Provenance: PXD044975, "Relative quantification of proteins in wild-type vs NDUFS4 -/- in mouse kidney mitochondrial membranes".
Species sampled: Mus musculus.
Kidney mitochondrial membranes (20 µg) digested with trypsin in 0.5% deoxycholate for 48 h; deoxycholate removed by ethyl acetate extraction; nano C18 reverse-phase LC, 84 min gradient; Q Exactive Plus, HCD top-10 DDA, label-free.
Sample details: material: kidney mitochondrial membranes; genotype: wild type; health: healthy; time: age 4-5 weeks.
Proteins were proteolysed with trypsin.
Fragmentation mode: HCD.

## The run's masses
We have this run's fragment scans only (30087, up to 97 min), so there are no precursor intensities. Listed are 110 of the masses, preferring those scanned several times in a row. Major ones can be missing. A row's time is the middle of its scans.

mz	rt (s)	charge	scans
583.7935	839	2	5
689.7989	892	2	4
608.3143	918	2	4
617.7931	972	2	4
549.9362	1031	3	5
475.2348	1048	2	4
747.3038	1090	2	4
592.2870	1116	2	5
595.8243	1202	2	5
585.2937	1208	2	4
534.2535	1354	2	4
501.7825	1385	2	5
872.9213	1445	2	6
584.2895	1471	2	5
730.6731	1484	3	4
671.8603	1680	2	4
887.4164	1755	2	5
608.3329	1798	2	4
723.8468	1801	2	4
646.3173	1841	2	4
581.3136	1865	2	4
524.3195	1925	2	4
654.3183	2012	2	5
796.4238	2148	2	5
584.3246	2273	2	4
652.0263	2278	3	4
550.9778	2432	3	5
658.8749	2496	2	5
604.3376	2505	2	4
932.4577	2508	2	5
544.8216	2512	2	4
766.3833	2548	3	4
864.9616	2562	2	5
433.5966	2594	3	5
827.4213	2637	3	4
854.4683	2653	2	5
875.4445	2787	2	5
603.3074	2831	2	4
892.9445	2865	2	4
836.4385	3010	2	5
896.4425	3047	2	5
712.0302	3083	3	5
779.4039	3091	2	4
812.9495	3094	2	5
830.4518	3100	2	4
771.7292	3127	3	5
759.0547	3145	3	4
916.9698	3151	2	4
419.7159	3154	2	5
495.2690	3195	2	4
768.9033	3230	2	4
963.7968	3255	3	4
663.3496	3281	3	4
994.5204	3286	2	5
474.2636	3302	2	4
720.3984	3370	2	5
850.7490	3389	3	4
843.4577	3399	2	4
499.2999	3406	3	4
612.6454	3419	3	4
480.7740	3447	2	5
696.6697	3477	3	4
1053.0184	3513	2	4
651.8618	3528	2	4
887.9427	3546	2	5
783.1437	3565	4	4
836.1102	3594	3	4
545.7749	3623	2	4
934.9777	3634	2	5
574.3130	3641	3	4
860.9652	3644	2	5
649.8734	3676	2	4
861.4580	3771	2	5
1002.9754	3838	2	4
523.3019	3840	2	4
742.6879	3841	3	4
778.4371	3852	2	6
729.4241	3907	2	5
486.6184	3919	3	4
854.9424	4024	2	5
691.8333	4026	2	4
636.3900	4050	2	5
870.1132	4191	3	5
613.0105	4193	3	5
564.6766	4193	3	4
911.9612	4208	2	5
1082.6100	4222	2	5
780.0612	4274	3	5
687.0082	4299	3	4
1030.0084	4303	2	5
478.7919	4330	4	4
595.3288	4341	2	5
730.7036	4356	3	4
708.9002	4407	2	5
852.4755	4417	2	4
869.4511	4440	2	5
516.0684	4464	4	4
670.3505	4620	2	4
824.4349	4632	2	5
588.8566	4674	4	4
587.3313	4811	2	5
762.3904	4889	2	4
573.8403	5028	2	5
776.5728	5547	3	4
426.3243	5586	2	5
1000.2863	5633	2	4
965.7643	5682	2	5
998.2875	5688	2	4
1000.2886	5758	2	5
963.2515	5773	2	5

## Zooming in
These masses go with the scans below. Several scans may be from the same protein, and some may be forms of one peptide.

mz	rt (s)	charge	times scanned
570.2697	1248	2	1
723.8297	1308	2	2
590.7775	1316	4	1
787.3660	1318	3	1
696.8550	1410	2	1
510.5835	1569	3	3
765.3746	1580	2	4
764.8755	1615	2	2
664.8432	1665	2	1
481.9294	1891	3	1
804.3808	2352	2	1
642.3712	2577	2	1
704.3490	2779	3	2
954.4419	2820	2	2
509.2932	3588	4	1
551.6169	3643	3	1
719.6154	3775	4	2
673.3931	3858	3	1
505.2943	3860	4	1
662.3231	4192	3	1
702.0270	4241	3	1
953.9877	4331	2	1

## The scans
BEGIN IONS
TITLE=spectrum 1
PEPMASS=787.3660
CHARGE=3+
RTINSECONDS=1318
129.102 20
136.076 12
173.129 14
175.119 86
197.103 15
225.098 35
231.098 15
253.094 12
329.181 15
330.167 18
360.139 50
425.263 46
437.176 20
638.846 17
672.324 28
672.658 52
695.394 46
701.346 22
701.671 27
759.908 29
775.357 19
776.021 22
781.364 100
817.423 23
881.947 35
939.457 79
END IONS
Annotation: {"175.119": "y1 +R", "425.263": "y3 +LH", "638.846": "y10^2+", "695.394": "y11^2+ +I", "759.908": "y12^2+ +E", "817.423": "y13^2+ +D", "881.947": "y14^2+ +E", "939.457": "y15^2+ +D", "672.324": "y16^3+ +H", "231.098": "a2", "781.364": "prec-H2O^3+", "197.103": "int(SH-CO)", "225.098": "int(SH)", "253.094": "int(HD)", "672.658": "y16^3+ 13C"}
Best hit: EESHDEDEIRPVQQQDLHR
Confidence in the match: probable, 90%
Close rivals: none
From: Outer mitochondrial transmembrane helix translocase (Atad1, Q9D5T0)

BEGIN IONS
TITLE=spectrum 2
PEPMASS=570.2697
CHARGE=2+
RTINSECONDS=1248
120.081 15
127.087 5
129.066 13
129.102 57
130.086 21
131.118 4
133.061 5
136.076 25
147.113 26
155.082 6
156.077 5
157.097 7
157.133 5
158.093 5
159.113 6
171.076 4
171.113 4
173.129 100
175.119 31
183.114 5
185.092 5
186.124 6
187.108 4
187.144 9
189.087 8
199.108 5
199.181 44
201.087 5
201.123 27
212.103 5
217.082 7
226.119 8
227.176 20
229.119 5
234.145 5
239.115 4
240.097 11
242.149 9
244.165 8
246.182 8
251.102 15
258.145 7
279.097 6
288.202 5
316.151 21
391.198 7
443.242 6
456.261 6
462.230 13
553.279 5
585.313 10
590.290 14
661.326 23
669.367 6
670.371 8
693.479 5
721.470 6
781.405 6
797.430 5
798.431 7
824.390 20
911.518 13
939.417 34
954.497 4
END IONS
Annotation: {"175.119": "y1 +R", "391.198": "y3 +SE", "462.230": "y4 +A", "590.290": "y5 +Q", "661.326": "y6 +A", "824.390": "y7 +Y", "939.417": "y8 +D", "201.123": "b2 +SL", "316.151": "b3 +D", "158.093": "y1-NH3", "183.114": "b2-H2O", "173.129": "a2", "189.087": "int(SE-CO)", "217.082": "int(SE)", "229.119": "int(LD)", "251.102": "int(DY-CO)", "279.097": "int(DY)", "136.076": "imm. Y"}
Best hit: SLDYAQASER
Confidence in the match: secure, 99%
Close rivals: none
From: Regulator of microtubule dynamics protein 3 (Rmdn3, Q3UJU9)

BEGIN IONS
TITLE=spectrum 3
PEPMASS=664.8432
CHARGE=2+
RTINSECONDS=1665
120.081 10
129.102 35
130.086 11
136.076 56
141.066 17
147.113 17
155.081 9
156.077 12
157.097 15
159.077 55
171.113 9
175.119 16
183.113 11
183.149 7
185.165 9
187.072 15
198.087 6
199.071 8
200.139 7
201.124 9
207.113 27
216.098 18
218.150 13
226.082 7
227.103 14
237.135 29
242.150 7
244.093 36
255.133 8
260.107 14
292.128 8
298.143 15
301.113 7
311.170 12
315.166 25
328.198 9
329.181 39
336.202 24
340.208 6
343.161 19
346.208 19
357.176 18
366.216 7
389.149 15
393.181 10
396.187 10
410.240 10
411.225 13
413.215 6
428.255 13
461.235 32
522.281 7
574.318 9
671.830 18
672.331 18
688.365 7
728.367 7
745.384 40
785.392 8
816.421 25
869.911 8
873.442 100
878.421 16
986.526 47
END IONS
Annotation: {"147.113": "y1 +K", "218.150": "y2 +A", "346.208": "y3 +Q", "461.235": "y4 +D", "574.318": "y5 +I", "688.365": "y6 +N", "745.384": "y7 +G", "816.421": "y8 +A", "873.442": "y9 +G", "986.526": "y10 +L", "157.097": "b2 +VG", "343.161": "b4 +N(+0.98)A", "130.086": "y1-NH3", "200.139": "y2-H2O", "201.124": "y2-NH3", "328.198": "y3-H2O", "329.181": "y3-NH3", "129.102": "a2", "315.166": "a4", "242.150": "int(ALG)", "244.093": "int(GN(+0.98)A)", "357.176": "int(IDQ)"}
Best hit: VGN(+0.98)ALGAGNIDQAK
Confidence in the match: secure, 98%
Close rivals: none
From: Multidrug and toxin extrusion protein 1 (Slc47a1, Q8K0H1)

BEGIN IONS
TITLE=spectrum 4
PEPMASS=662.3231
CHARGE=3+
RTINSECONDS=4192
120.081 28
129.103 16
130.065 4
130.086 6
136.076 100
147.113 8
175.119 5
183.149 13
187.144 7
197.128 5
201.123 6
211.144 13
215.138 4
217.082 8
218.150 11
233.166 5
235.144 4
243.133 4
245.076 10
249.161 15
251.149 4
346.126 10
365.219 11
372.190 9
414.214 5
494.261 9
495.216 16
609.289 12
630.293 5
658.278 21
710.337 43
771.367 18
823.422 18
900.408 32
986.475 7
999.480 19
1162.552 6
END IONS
Annotation: {"147.113": "y1 +K", "218.150": "y2 +A", "365.219": "y3 +F", "494.261": "y4 +E", "609.289": "y5 +D", "710.337": "y6 +T", "823.422": "y7 +L", "986.475": "y8 +Y", "245.076": "b2 +DE", "495.216": "b4 +LH", "658.278": "b5 +Y", "771.367": "b6 +L", "900.408": "b7 +E", "999.480": "b8 +V", "1162.552": "b9 +Y", "129.103": "y1-H2O", "130.086": "y1-NH3", "201.123": "y2-NH3", "217.082": "a2", "630.293": "a5", "187.144": "int(LT-CO)", "197.128": "int(LT-H2O)", "215.138": "int(LT)", "243.133": "int(EL)", "251.149": "int(LH)", "346.126": "int(TDE)", "414.214": "int(LHY)", "120.081": "imm. F", "136.076": "imm. Y"}
Best hit: DELHYLEVYLTDEFAK
Confidence in the match: secure, 99%
Close rivals: none
From: Vacuolar protein sorting-associated protein 35 (Vps35, Q9EQH3)

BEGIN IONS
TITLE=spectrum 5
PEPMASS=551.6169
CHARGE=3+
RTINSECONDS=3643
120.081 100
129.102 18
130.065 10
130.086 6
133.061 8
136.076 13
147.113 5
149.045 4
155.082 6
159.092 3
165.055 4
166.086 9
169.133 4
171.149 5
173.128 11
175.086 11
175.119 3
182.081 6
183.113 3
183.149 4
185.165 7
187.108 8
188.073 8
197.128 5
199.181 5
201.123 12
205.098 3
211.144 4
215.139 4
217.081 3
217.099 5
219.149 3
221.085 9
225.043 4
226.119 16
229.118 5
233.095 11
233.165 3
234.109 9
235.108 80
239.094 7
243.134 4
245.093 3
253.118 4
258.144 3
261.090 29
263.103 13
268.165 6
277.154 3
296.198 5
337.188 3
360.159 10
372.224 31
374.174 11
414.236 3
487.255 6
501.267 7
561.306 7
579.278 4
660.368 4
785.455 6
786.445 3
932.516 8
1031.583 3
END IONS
Annotation: {"147.113": "y1 +K", "372.224": "y3 +PQ", "487.255": "y4 +D", "785.455": "y7 +GKL", "932.516": "y8 +F", "1031.583": "y9 +V", "263.103": "b2 +DF", "129.102": "y1-H2O", "130.086": "y1-NH3", "258.144": "y2-NH3", "245.093": "b2-H2O", "235.108": "a2", "201.123": "int(EV-CO)", "205.098": "int(FG)", "226.119": "int(PQ)", "229.118": "int(EV)", "233.095": "int(ME-CO)", "261.090": "int(ME)", "360.159": "int(MEV)", "414.236": "int(GKLD)", "120.081": "imm. F"}
Best hit: DFMEVVFGKLDPQK
Confidence in the match: secure, 99%
Close rivals: none
From: Peroxisomal multifunctional enzyme type 2 (Hsd17b4, P51660)

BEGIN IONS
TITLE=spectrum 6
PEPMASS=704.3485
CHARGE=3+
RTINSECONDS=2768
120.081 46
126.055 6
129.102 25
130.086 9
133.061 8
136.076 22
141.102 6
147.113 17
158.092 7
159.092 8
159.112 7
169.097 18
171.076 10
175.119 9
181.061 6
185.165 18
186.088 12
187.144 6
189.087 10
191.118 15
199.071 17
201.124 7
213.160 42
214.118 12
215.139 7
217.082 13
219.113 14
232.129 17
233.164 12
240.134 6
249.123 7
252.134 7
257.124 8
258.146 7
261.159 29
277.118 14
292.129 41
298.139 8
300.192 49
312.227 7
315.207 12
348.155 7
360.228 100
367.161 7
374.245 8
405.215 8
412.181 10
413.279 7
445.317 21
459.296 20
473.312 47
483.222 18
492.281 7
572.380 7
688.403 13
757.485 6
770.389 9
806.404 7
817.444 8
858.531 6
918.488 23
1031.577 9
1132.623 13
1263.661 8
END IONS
Annotation: {"147.113": "y1 +K", "688.403": "y6", "817.444": "y7 +E", "918.488": "y8 +T", "1031.577": "y9 +L", "1132.623": "y10 +T", "1263.661": "y11 +M", "770.389": "y13^2+ +FE", "217.082": "b2 +ES", "129.102": "y1-H2O", "130.086": "y1-NH3", "258.146": "y2-H2O", "199.071": "b2-H2O", "298.139": "b3-H2O", "412.181": "b4-H2O", "483.222": "b5-H2O", "189.087": "a2", "257.124": "int(NAA)", "348.155": "int(AFE)", "120.081": "imm. F"}
Best hit: ESVNAAFEMTLTEGNKLEK
Confidence in the match: secure, 99%
Close rivals: none
From: Enoyl-CoA hydratase, mitochondrial (Echs1, Q8BH95)

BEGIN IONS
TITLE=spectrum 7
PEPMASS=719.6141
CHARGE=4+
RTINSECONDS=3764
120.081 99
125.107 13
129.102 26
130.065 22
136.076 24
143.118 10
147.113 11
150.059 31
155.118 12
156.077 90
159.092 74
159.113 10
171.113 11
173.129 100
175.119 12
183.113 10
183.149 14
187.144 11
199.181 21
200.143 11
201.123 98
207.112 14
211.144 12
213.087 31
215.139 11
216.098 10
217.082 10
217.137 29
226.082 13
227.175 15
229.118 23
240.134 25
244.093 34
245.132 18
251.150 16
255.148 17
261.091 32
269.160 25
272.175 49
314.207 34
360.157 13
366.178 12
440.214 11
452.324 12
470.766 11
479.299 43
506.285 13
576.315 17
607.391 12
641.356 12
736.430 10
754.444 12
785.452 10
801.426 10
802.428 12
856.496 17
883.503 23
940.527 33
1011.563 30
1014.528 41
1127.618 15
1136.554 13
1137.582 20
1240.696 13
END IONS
Annotation: {"156.077": "y1 +H", "269.160": "y2 +L", "479.299": "y4 +PI", "607.391": "y5 +K", "736.430": "y6 +E", "883.503": "y7 +F", "940.527": "y8 +G", "470.766": "y8^2+", "1011.563": "y9 +A", "506.285": "y9^2+", "201.123": "b2 +LS", "251.150": "y2-H2O", "183.113": "b2-H2O", "240.134": "b3-H2O", "173.129": "a2", "143.118": "int(VA-CO)", "171.113": "int(VA)", "183.149": "int(PL-CO)", "199.181": "int(IL-CO)", "211.144": "int(PL)", "213.087": "int(DP)", "227.175": "int(IL)", "229.118": "int(ID)", "360.157": "int(PDF)", "366.178": "int(HID)", "452.324": "int(KPIL)", "576.315": "int(PLHID)", "120.081": "imm. F", "159.092": "imm. W"}
Best hit: LSGDWNPLHIDPDFASVAGFEKPILH
Confidence in the match: probable, 90%
Close rivals: none
From: Peroxisomal multifunctional enzyme type 2 (Hsd17b4, P51660)

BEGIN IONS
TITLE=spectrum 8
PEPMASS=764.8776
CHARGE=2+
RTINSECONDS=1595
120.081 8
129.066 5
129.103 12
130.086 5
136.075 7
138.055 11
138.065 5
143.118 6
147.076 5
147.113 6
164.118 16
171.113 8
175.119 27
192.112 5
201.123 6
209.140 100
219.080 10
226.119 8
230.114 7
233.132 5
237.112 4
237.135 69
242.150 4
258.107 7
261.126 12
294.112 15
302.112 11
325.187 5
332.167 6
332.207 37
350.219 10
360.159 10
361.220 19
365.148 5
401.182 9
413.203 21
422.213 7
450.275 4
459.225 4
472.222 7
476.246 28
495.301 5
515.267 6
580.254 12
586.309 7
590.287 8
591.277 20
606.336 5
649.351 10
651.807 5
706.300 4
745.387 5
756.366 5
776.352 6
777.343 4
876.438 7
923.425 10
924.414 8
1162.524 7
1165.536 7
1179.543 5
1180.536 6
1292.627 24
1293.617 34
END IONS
Annotation: {"175.119": "y1 +R", "361.220": "y3 +VS", "476.246": "y4 +D", "590.287": "y5 +N", "776.352": "y7 +AD", "923.425": "y8 +F", "1179.543": "y10 +QQ", "1292.627": "y11 +L", "237.135": "b2 +HV", "350.219": "b3 +L", "606.336": "b5 +QQ", "459.225": "y4-NH3", "332.207": "b3-H2O", "209.140": "a2", "756.366": "prec-NH3^2+", "242.150": "int(LQ)", "120.081": "imm. F", "1180.536": "y10 13C"}
Best hit: HVLQQFADNDVSR
Confidence in the match: secure, 99%
Close rivals: none
From: Peroxisomal multifunctional enzyme type 2 (Hsd17b4, P51660)

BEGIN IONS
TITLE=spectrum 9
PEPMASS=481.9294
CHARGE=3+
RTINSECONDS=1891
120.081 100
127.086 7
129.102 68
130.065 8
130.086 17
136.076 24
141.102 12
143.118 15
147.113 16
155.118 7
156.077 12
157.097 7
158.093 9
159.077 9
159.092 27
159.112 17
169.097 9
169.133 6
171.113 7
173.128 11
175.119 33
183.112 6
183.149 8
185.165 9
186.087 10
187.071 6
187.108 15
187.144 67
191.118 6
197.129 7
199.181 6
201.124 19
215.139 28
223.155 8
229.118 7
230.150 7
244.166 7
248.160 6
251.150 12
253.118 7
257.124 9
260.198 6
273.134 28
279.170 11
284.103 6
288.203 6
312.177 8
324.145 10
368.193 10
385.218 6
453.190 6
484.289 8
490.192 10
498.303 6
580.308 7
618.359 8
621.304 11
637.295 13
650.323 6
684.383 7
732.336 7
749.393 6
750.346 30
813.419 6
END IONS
Annotation: {"147.113": "y1 +K", "248.160": "y2 +T", "498.303": "y4 +HI", "684.383": "y5 +W", "813.419": "y6 +E", "385.218": "b4", "484.289": "b5 +V", "129.102": "y1-H2O", "130.086": "y1-NH3", "230.150": "y2-H2O", "183.112": "b2-NH3", "368.193": "b4-NH3", "257.124": "int(ANA)", "453.190": "int(EWH)", "120.081": "imm. F", "159.092": "imm. W"}
Best hit: KANAVFEWHITK
Confidence in the match: secure, 99%
Close rivals: none
From: Peroxisomal multifunctional enzyme type 2 (Hsd17b4, P51660)

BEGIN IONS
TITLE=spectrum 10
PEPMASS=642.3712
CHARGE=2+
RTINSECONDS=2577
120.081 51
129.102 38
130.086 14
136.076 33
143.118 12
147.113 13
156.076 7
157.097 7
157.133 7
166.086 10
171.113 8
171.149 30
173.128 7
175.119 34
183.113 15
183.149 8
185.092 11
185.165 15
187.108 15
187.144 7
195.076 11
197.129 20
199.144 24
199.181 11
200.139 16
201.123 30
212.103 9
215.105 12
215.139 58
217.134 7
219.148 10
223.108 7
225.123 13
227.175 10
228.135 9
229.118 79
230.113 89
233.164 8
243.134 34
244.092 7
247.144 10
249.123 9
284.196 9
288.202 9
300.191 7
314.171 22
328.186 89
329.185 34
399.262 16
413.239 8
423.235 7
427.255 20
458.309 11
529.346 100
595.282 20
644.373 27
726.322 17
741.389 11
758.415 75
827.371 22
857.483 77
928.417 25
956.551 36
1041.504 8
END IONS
Annotation: {"175.119": "y1 +R", "288.202": "y2 +L", "458.309": "y4 +GI", "529.346": "y5 +A", "644.373": "y6 +N(+0.98)", "758.415": "y7 +N", "857.483": "y8 +V", "956.551": "y9 +V", "229.118": "b2 +ID", "328.186": "b3 +V", "427.255": "b4 +V", "741.389": "y7-NH3", "201.123": "a2", "300.191": "a3", "399.262": "a4", "143.118": "int(GI-CO)", "171.113": "int(GI)", "171.149": "int(VV-CO)", "199.144": "int(VV)", "199.181": "int(IL-CO)", "227.175": "int(IL)", "244.092": "int(N(+0.98)AG)", "284.196": "int(GIL)", "314.171": "int(DVV)", "413.239": "int(DVVV)"}
Best hit: IDVVVNN(+0.98)AGILR
Confidence in the match: secure, 99%
Close rivals: none
From: Peroxisomal multifunctional enzyme type 2 (Hsd17b4, P51660)

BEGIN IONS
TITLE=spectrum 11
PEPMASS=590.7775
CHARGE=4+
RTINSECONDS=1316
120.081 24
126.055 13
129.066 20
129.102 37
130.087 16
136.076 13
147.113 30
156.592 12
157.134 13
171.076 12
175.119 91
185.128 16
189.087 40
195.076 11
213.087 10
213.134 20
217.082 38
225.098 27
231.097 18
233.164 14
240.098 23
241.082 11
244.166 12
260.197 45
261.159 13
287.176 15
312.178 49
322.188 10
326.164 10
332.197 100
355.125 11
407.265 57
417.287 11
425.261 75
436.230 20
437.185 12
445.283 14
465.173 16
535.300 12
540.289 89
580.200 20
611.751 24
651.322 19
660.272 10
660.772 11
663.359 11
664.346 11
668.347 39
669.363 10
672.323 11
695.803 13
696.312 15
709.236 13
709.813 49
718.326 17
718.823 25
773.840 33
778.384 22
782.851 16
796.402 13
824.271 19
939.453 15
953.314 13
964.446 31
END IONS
The same neutral mass as scan 1, in a different charge state and at about the same time. The peaks in common include that scan's y1, y3, y15^2+ and y16^3+.
Annotation: {"175.119": "y1 +R", "312.178": "y2 +H", "156.592": "y2^2+", "425.261": "y3 +L", "213.134": "y3^2+", "540.289": "y4 +D", "668.347": "y5 +Q", "796.402": "y6 +Q", "939.453": "y15^2+", "672.323": "y16^3+ +H", "718.823": "b12^2+", "782.851": "b13^2+ +Q", "651.322": "y5-NH3", "326.164": "y5-NH3^2+", "241.082": "b2-H2O", "465.173": "b4-H2O", "580.200": "b5-H2O", "709.236": "b6-H2O", "355.125": "b6-H2O^2+", "824.271": "b7-H2O", "953.314": "b8-H2O", "611.751": "b10-H2O^2+", "660.272": "b11-H2O^2+", "660.772": "b11-NH3^2+", "709.813": "b12-H2O^2+", "773.840": "b13-H2O^2+", "231.097": "a2", "189.087": "int(ES-CO)", "217.082": "int(ES)", "225.098": "int(SH)"}
Best hit: EESHDEDEIRPVQQQDLHR
Confidence in the match: secure, 99%
Close rivals: none
From: Outer mitochondrial transmembrane helix translocase (Atad1, Q9D5T0)

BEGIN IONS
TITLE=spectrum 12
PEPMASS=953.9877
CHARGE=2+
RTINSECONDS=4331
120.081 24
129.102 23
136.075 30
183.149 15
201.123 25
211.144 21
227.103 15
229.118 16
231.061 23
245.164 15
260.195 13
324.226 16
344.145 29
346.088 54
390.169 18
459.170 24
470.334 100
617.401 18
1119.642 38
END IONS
Annotation: {"260.195": "y2 +LK", "470.334": "y4 +PL", "617.401": "y5 +F", "1119.642": "y9", "231.061": "b2 +DD", "346.088": "b3 +D", "459.170": "b4 +L", "129.102": "y1-H2O", "183.149": "int(PL-CO)", "201.123": "int(DL-CO)", "211.144": "int(PL)", "227.103": "int(PE)", "229.118": "int(DL)", "324.226": "int(PLL)", "344.145": "int(DDL)", "390.169": "int(PEY)", "120.081": "imm. F", "136.075": "imm. Y"}
Best hit: DDDLDLTPEYLFPLLK
Confidence in the match: probable, 90%
Close rivals: none
From: Mitochondrial Rho GTPase 1 (Rhot1, Q8BG51)

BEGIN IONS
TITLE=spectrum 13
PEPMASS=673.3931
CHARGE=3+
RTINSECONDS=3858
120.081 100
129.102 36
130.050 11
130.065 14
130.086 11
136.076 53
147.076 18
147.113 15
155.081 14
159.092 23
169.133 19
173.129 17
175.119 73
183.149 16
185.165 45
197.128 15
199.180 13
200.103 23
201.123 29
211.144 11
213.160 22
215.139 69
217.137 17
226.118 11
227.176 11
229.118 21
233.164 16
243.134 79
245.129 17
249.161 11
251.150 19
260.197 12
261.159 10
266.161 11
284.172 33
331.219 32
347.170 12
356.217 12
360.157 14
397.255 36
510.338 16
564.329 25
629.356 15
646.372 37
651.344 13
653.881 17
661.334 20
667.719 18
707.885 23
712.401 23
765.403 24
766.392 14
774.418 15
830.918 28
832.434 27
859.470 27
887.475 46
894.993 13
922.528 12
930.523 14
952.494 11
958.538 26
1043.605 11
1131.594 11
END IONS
Annotation: {"175.119": "y1 +R", "331.219": "y2 +R", "653.881": "y11^2+", "564.329": "y14^3+ +RLD", "213.160": "b2 +VL", "712.401": "b6", "859.470": "b7 +F", "958.538": "b8 +V", "922.528": "b16^2+", "629.356": "y5-NH3", "930.523": "y8-NH3", "1043.605": "y9-NH3", "894.993": "y15-NH3^2+", "185.165": "a2", "667.719": "prec-NH3^3+", "120.081": "imm. F"}
Best hit: VLDRLDFVLTSLMALRR
Confidence in the match: probable, 90%
Close rivals: none
From: Regulator of microtubule dynamics protein 3 (Rmdn3, Q3UJU9)

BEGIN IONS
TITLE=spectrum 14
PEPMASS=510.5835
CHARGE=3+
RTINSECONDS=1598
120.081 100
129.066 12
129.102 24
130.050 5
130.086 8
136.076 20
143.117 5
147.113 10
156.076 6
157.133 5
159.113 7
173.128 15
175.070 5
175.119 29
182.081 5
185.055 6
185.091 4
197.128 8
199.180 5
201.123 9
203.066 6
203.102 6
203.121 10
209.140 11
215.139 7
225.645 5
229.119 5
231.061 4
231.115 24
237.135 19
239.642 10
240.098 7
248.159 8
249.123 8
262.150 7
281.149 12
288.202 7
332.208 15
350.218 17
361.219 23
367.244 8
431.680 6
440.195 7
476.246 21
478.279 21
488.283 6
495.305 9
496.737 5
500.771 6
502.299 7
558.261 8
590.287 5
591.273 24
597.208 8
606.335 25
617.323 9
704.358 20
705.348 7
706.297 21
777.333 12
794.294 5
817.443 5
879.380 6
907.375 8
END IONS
Compared with scan 8, the neutral mass is about 0.99 Da heavier. The peaks in common include that scan's b2, b3, b5, y1, y3 and y4. Moved by the same mass: scan 8's y5 to 591.273, y7 to 777.333.
Annotation: {"175.119": "y1 +R", "262.150": "y2 +S", "361.219": "y3 +V", "476.246": "y4 +D", "591.273": "y5 +N(+0.98)", "706.297": "y6 +D", "777.333": "y7 +A", "237.135": "b2 +HV", "350.218": "b3 +L", "478.279": "b4 +Q", "239.642": "b4^2+", "606.335": "b5 +Q", "907.375": "y8-NH3", "332.208": "b3-H2O", "209.140": "a2", "203.066": "int(DN(+0.98)-CO)", "231.061": "int(DN(+0.98))", "120.081": "imm. F"}
Best hit: HVLQQFADN(+0.98)DVSR
Confidence in the match: secure, 99%
Close rivals: none
From: Peroxisomal multifunctional enzyme type 2 (Hsd17b4, P51660)

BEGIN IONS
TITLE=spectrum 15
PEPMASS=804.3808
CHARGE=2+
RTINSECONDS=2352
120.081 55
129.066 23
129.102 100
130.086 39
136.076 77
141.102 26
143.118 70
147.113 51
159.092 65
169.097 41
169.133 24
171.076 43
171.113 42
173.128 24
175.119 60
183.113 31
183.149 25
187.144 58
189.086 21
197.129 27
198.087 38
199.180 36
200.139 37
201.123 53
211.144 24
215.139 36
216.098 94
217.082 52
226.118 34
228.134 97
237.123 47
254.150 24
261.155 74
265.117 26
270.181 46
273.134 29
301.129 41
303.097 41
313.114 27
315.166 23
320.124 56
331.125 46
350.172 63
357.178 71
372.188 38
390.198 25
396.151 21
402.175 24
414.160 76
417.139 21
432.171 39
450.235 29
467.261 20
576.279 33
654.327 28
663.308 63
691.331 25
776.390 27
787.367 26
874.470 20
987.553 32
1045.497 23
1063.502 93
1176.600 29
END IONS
Annotation: {"147.113": "y1 +K", "261.155": "y2 +N", "390.198": "y3 +E", "576.279": "y4 +W", "663.308": "y5 +S", "776.390": "y6 +I", "1063.502": "y9 +GTE", "217.082": "b2 +TD", "331.125": "b3 +N", "432.171": "b4 +T", "129.102": "y1-H2O", "130.086": "y1-NH3", "372.188": "y3-H2O", "1045.497": "y9-H2O", "313.114": "b3-H2O", "414.160": "b4-H2O", "189.086": "a2", "159.092": "imm. W"}
Best hit: TDNTLGTEISWENK
Confidence in the match: secure, 99%
Close rivals: none
From: Non-selective voltage-gated ion channel VDAC3 (Vdac3, Q60931)

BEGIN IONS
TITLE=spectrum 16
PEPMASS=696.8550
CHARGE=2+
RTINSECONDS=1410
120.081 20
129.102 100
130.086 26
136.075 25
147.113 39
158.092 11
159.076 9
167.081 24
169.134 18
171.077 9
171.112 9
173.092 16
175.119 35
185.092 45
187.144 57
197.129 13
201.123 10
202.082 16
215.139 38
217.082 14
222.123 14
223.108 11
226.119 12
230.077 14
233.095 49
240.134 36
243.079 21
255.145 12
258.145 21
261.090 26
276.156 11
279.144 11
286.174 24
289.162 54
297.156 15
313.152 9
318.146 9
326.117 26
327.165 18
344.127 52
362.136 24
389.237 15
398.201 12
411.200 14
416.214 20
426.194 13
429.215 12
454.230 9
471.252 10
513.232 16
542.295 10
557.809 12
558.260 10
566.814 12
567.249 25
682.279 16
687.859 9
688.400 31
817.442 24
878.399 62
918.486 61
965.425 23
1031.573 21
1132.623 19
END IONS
Relative to scan 6, the neutral mass is about 718.33 Da lighter. Shared peaks include scan 6's y1, y6, y7, y8, y9 and y10.
Annotation: {"147.113": "y1 +K", "276.156": "y2 +E", "389.237": "y3 +L", "688.400": "y6 +GNK", "817.442": "y7 +E", "918.486": "y8 +T", "1031.573": "y9 +L", "1132.623": "y10 +T", "566.814": "y10^2+", "261.090": "b2 +EM", "362.136": "b3 +T", "129.102": "y1-H2O", "130.086": "y1-NH3", "258.145": "y2-H2O", "557.809": "y10-H2O^2+", "243.079": "b2-H2O", "344.127": "b3-H2O", "558.260": "b5-H2O", "233.095": "a2"}
Best hit: EMTLTEGNKLEK
Confidence in the match: secure, 99%
Close rivals: none
From: Enoyl-CoA hydratase, mitochondrial (Echs1, Q8BH95)

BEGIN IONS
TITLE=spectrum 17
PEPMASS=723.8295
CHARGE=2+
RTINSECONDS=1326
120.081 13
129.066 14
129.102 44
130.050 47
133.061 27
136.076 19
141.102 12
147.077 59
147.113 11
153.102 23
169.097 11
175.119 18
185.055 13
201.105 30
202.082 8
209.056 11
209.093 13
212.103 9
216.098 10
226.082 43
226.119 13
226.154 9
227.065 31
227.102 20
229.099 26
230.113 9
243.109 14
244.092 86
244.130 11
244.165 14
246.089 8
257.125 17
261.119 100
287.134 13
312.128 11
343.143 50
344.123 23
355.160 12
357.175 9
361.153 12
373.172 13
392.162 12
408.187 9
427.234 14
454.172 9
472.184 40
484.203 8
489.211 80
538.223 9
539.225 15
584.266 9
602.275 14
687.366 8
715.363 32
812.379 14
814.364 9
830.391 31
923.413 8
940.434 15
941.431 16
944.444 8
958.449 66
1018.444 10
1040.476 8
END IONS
Annotation: {"147.077": "y1 +Q", "261.119": "y2 +N", "392.162": "y3 +M", "489.211": "y4 +P", "244.130": "b2 +KD", "373.172": "b3 +E", "602.275": "b5 +TQ", "715.363": "b6 +L", "830.391": "b7 +D", "958.449": "b8 +Q", "129.066": "y1-H2O", "130.050": "y1-NH3", "243.109": "y2-H2O", "244.092": "y2-NH3", "472.184": "y4-NH3", "226.119": "b2-H2O", "227.102": "b2-NH3", "355.160": "b3-H2O", "584.266": "b5-H2O", "812.379": "b7-H2O", "940.434": "b8-H2O", "687.366": "a6", "201.105": "int(PM-CO)", "212.103": "int(TQ-H2O)", "229.099": "int(PM)", "230.113": "int(TQ)", "246.089": "int(MN)", "343.143": "int(PMN)", "357.175": "int(QLD)", "941.431": "b8-H2O 13C"}
Best hit: KDETQLDQPMNQ
Confidence in the match: secure, 99%
Close rivals: none
From: Multidrug and toxin extrusion protein 1 (Slc47a1, Q8K0H1)

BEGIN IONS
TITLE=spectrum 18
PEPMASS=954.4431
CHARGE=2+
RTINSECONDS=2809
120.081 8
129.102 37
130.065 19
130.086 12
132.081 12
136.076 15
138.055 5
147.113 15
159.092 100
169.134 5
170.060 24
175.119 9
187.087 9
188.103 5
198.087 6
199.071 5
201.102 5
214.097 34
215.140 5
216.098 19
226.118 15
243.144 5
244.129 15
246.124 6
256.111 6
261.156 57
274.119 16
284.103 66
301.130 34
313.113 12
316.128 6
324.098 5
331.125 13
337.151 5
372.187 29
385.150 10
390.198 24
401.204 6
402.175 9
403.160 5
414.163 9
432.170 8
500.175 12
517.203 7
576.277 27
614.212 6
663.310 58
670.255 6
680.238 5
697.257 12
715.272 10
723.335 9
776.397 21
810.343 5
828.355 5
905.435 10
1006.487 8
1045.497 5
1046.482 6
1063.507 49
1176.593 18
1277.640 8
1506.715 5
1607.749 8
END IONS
Against scan 15, this peptide measures about 300.12 Da heavier. Recurring here: that scan's y1, y2, y3, y4, y5, y6 and y9. Shifted by that mass: that scan's b2 to 517.203 (b4 here).
Annotation: {"147.113": "y1 +K", "261.156": "y2 +N", "390.198": "y3 +E", "576.277": "y4 +W", "663.310": "y5 +S", "776.397": "y6 +I", "905.435": "y7 +E", "1006.487": "y8 +T", "1063.507": "y9 +G", "1176.593": "y10 +L", "1277.640": "y11 +T", "1506.715": "y13 +DN", "1607.749": "y14 +T", "301.130": "b2 +WN", "402.175": "b3 +T", "517.203": "b4 +D", "129.102": "y1-H2O", "130.086": "y1-NH3", "243.144": "y2-H2O", "244.129": "y2-NH3", "372.187": "y3-H2O", "1045.497": "y9-H2O", "1046.482": "y9-NH3", "284.103": "b2-NH3", "385.150": "b3-NH3", "500.175": "b4-NH3", "715.272": "b6-NH3", "828.355": "b7-NH3", "188.103": "int(NT-CO)", "198.087": "int(NT-H2O)", "215.140": "int(TL)", "216.098": "int(NT)", "246.124": "int(SW-CO)", "256.111": "int(SW-H2O)", "274.119": "int(SW)", "313.113": "int(NTD-H2O)", "316.128": "int(WE)", "331.125": "int(NTD)", "401.204": "int(LGTE)", "403.160": "int(SWE)", "432.170": "int(TDNT)", "159.092": "imm. W"}
Best hit: WNTDNTLGTEISWENK
Confidence in the match: secure, 99%
Close rivals: none
From: Non-selective voltage-gated ion channel VDAC3 (Vdac3, Q60931)

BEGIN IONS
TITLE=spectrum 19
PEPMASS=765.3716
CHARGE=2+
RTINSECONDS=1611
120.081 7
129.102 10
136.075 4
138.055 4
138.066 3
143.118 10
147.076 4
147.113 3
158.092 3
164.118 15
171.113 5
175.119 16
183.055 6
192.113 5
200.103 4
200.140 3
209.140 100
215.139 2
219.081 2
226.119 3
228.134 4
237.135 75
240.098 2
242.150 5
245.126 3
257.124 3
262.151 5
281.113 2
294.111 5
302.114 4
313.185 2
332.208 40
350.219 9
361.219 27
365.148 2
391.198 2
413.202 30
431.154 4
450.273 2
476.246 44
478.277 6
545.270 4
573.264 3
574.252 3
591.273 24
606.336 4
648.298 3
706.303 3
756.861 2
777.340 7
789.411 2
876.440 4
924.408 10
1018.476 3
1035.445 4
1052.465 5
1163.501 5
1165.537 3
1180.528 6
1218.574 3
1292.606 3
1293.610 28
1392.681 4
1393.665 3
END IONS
Same neutral mass as scan 14, at another charge and at about the same time. Shared peaks include scan 14's b5, y1, y2, y3, y4, y5, y6 and y7.
Annotation: {"175.119": "y1 +R", "262.151": "y2 +S", "361.219": "y3 +V", "476.246": "y4 +D", "591.273": "y5 +N(+0.98)", "706.303": "y6 +D", "777.340": "y7 +A", "924.408": "y8 +F", "1052.465": "y9 +Q", "1180.528": "y10 +Q", "1293.610": "y11 +L", "1392.681": "y12 +V", "237.135": "b2 +HV", "350.219": "b3 +L", "478.277": "b4 +Q", "606.336": "b5 +Q", "158.092": "y1-NH3", "245.126": "y2-NH3", "573.264": "y5-H2O", "574.252": "y5-NH3", "1035.445": "y9-NH3", "1163.501": "y10-NH3", "332.208": "b3-H2O", "209.140": "a2", "756.861": "prec-NH3^2+", "242.150": "int(LQ)", "257.124": "int(QQ)", "120.081": "imm. F"}
Best hit: HVLQQFADN(+0.98)DVSR
Confidence in the match: secure, 99%
Close rivals: none
From: Peroxisomal multifunctional enzyme type 2 (Hsd17b4, P51660)

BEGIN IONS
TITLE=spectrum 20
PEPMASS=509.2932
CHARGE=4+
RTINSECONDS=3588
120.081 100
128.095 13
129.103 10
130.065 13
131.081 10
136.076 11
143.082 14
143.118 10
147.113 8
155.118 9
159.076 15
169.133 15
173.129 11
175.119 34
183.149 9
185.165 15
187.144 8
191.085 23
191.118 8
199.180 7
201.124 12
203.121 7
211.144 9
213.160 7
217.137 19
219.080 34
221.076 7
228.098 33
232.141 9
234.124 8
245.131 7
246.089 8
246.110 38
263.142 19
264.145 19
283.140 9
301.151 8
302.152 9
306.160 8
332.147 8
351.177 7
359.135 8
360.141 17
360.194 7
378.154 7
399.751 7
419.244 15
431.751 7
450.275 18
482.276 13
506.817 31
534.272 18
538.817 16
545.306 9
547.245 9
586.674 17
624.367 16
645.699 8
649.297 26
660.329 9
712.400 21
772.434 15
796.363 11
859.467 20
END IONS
Compared with scan 13, this peptide measures about 15.99 Da heavier. Shared peaks include scan 13's b2, b6, b7 and y1.
Annotation: {"175.119": "y1 +R", "431.751": "y7^2+", "482.276": "y8^2+ +T", "538.817": "y9^2+ +L", "645.699": "y16^3+", "213.160": "b2 +VL", "712.400": "b6", "859.467": "b7 +F", "399.751": "y7-CH4SO^2+", "450.275": "y8-CH4SO^2+", "506.817": "y9-CH4SO^2+", "185.165": "a2", "120.081": "imm. F"}
Best hit: VLDRLDFVLTSLM(+15.99)ALRR
Confidence in the match: secure, 99%
Close rivals: none
From: Regulator of microtubule dynamics protein 3 (Rmdn3, Q3UJU9)

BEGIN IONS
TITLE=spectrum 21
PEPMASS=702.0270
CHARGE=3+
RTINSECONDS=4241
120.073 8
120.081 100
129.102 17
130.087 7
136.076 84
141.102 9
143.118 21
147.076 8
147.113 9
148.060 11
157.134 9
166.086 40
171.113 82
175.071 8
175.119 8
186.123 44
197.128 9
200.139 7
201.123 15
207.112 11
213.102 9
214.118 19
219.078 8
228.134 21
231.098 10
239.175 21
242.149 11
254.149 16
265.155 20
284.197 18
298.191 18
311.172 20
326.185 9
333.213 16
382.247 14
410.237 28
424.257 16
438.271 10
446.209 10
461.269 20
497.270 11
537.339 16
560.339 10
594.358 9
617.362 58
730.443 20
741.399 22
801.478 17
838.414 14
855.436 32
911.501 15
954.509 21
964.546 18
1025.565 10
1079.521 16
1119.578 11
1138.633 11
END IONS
Annotation: {"147.113": "y1 +K", "333.213": "y3 +SV", "461.269": "y5 +GA", "560.339": "y6 +V", "617.362": "y7 +G", "730.443": "y8 +L", "801.478": "y9 +A", "964.546": "y10 +Y", "175.071": "b2 +SS", "129.102": "y1-H2O", "130.087": "y1-NH3", "147.076": "a2", "214.118": "int(GVG)", "228.134": "int(VGA)", "242.149": "int(ALG)", "136.076": "imm. Y"}
Best hit: SSYTELQSIMYALGVGASVK
Confidence in the match: probable, 90%
Close rivals: none
From: Peroxisomal multifunctional enzyme type 2 (Hsd17b4, P51660)

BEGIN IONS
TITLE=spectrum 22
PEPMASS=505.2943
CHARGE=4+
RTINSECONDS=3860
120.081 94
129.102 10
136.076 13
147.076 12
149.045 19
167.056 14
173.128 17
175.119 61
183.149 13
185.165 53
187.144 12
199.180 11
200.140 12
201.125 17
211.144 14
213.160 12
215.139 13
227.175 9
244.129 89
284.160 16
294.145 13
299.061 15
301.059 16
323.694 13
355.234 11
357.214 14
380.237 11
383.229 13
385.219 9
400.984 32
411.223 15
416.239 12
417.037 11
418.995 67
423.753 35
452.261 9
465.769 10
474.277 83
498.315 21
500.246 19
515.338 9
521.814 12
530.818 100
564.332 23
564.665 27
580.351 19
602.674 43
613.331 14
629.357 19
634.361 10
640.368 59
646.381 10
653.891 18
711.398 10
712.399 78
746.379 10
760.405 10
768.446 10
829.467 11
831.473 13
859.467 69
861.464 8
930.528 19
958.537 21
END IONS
Same neutral mass as scan 13, in a different charge state and at about the same time. The peaks in common include scan 13's b2, b6, b7, b8, y1, y11^2+ and y14^3+.
Annotation: {"175.119": "y1 +R", "515.338": "y4 +ALR", "646.381": "y5 +M", "323.694": "y5^2+", "380.237": "y6^2+ +L", "423.753": "y7^2+ +S", "474.277": "y8^2+ +T", "530.818": "y9^2+ +L", "580.351": "y10^2+ +V", "653.891": "y11^2+ +F", "711.398": "y12^2+ +D", "564.332": "y14^3+ +RL", "602.674": "y15^3+ +D", "640.368": "y16^3+ +L", "213.160": "b2 +VL", "712.399": "b6", "859.467": "b7 +F", "958.537": "b8 +V", "498.315": "y4-NH3", "629.357": "y5-NH3", "829.467": "y7-NH3", "930.528": "y8-NH3", "521.814": "y9-H2O^2+", "185.165": "a2", "831.473": "a7", "173.128": "int(SL-CO)", "187.144": "int(LT-CO)", "201.125": "int(SL)", "215.139": "int(LT)", "385.219": "int(LDR)", "500.246": "int(DRLD)", "120.081": "imm. F", "564.665": "y14^3+ 13C"}
Best hit: VLDRLDFVLTSLMALRR
Confidence in the match: secure, 99%
Close rivals: none
From: Regulator of microtubule dynamics protein 3 (Rmdn3, Q3UJU9)

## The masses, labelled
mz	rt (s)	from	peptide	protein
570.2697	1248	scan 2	SLDYAQASER	Rmdn3
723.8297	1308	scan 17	KDETQLDQPMNQ	Slc47a1
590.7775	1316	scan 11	EESHDEDEIRPVQQQDLHR	Atad1
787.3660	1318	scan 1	EESHDEDEIRPVQQQDLHR	Atad1
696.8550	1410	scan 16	EMTLTEGNKLEK	Echs1
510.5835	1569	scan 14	HVLQQFADN(+0.98)DVSR	Hsd17b4
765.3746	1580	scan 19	HVLQQFADN(+0.98)DVSR	Hsd17b4
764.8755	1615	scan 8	HVLQQFADNDVSR	Hsd17b4
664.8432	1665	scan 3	VGN(+0.98)ALGAGNIDQAK	Slc47a1
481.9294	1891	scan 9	KANAVFEWHITK	Hsd17b4
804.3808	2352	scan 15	TDNTLGTEISWENK	Vdac3
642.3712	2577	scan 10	IDVVVNN(+0.98)AGILR	Hsd17b4
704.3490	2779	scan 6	ESVNAAFEMTLTEGNKLEK	Echs1
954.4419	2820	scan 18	WNTDNTLGTEISWENK	Vdac3
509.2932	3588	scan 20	VLDRLDFVLTSLM(+15.99)ALRR	Rmdn3
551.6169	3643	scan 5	DFMEVVFGKLDPQK	Hsd17b4
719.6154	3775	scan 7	LSGDWNPLHIDPDFASVAGFEKPILH	Hsd17b4
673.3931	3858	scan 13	VLDRLDFVLTSLMALRR	Rmdn3
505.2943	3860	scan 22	VLDRLDFVLTSLMALRR	Rmdn3
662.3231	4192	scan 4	DELHYLEVYLTDEFAK	Vps35
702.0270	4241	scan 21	SSYTELQSIMYALGVGASVK	Hsd17b4
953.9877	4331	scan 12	DDDLDLTPEYLFPLLK	Rhot1

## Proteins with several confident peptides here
- Scans 2, 13, 20 and 22: 2 peptides of Regulator of microtubule dynamics protein 3 (Rmdn3, Q3UJU9). These scans cover residues 50-59 and 90-106 of its 470 residues.
- Scans 3 and 17: 2 peptides of Multidrug and toxin extrusion protein 1 (Slc47a1, Q8K0H1). These scans cover residues 320-333 and 509-520 of its 567 residues.
- Scans 5, 7, 8, 9, 10, 14, 19 and 21: 6 peptides of Peroxisomal multifunctional enzyme type 2 (Hsd17b4, P51660). These scans cover residues 93-104, 336-355, 506-531, 542-554, 644-655 and 693-706 of its 735 residues.
- Scans 6 and 16: 2 peptides of Enoyl-CoA hydratase, mitochondrial (Echs1, Q8BH95). These scans cover residues 242-260 of its 290 residues.
- Scans 15 and 18: 2 peptides of Non-selective voltage-gated ion channel VDAC3 (Vdac3, Q60931). These scans cover residues 75-90 of its 283 residues.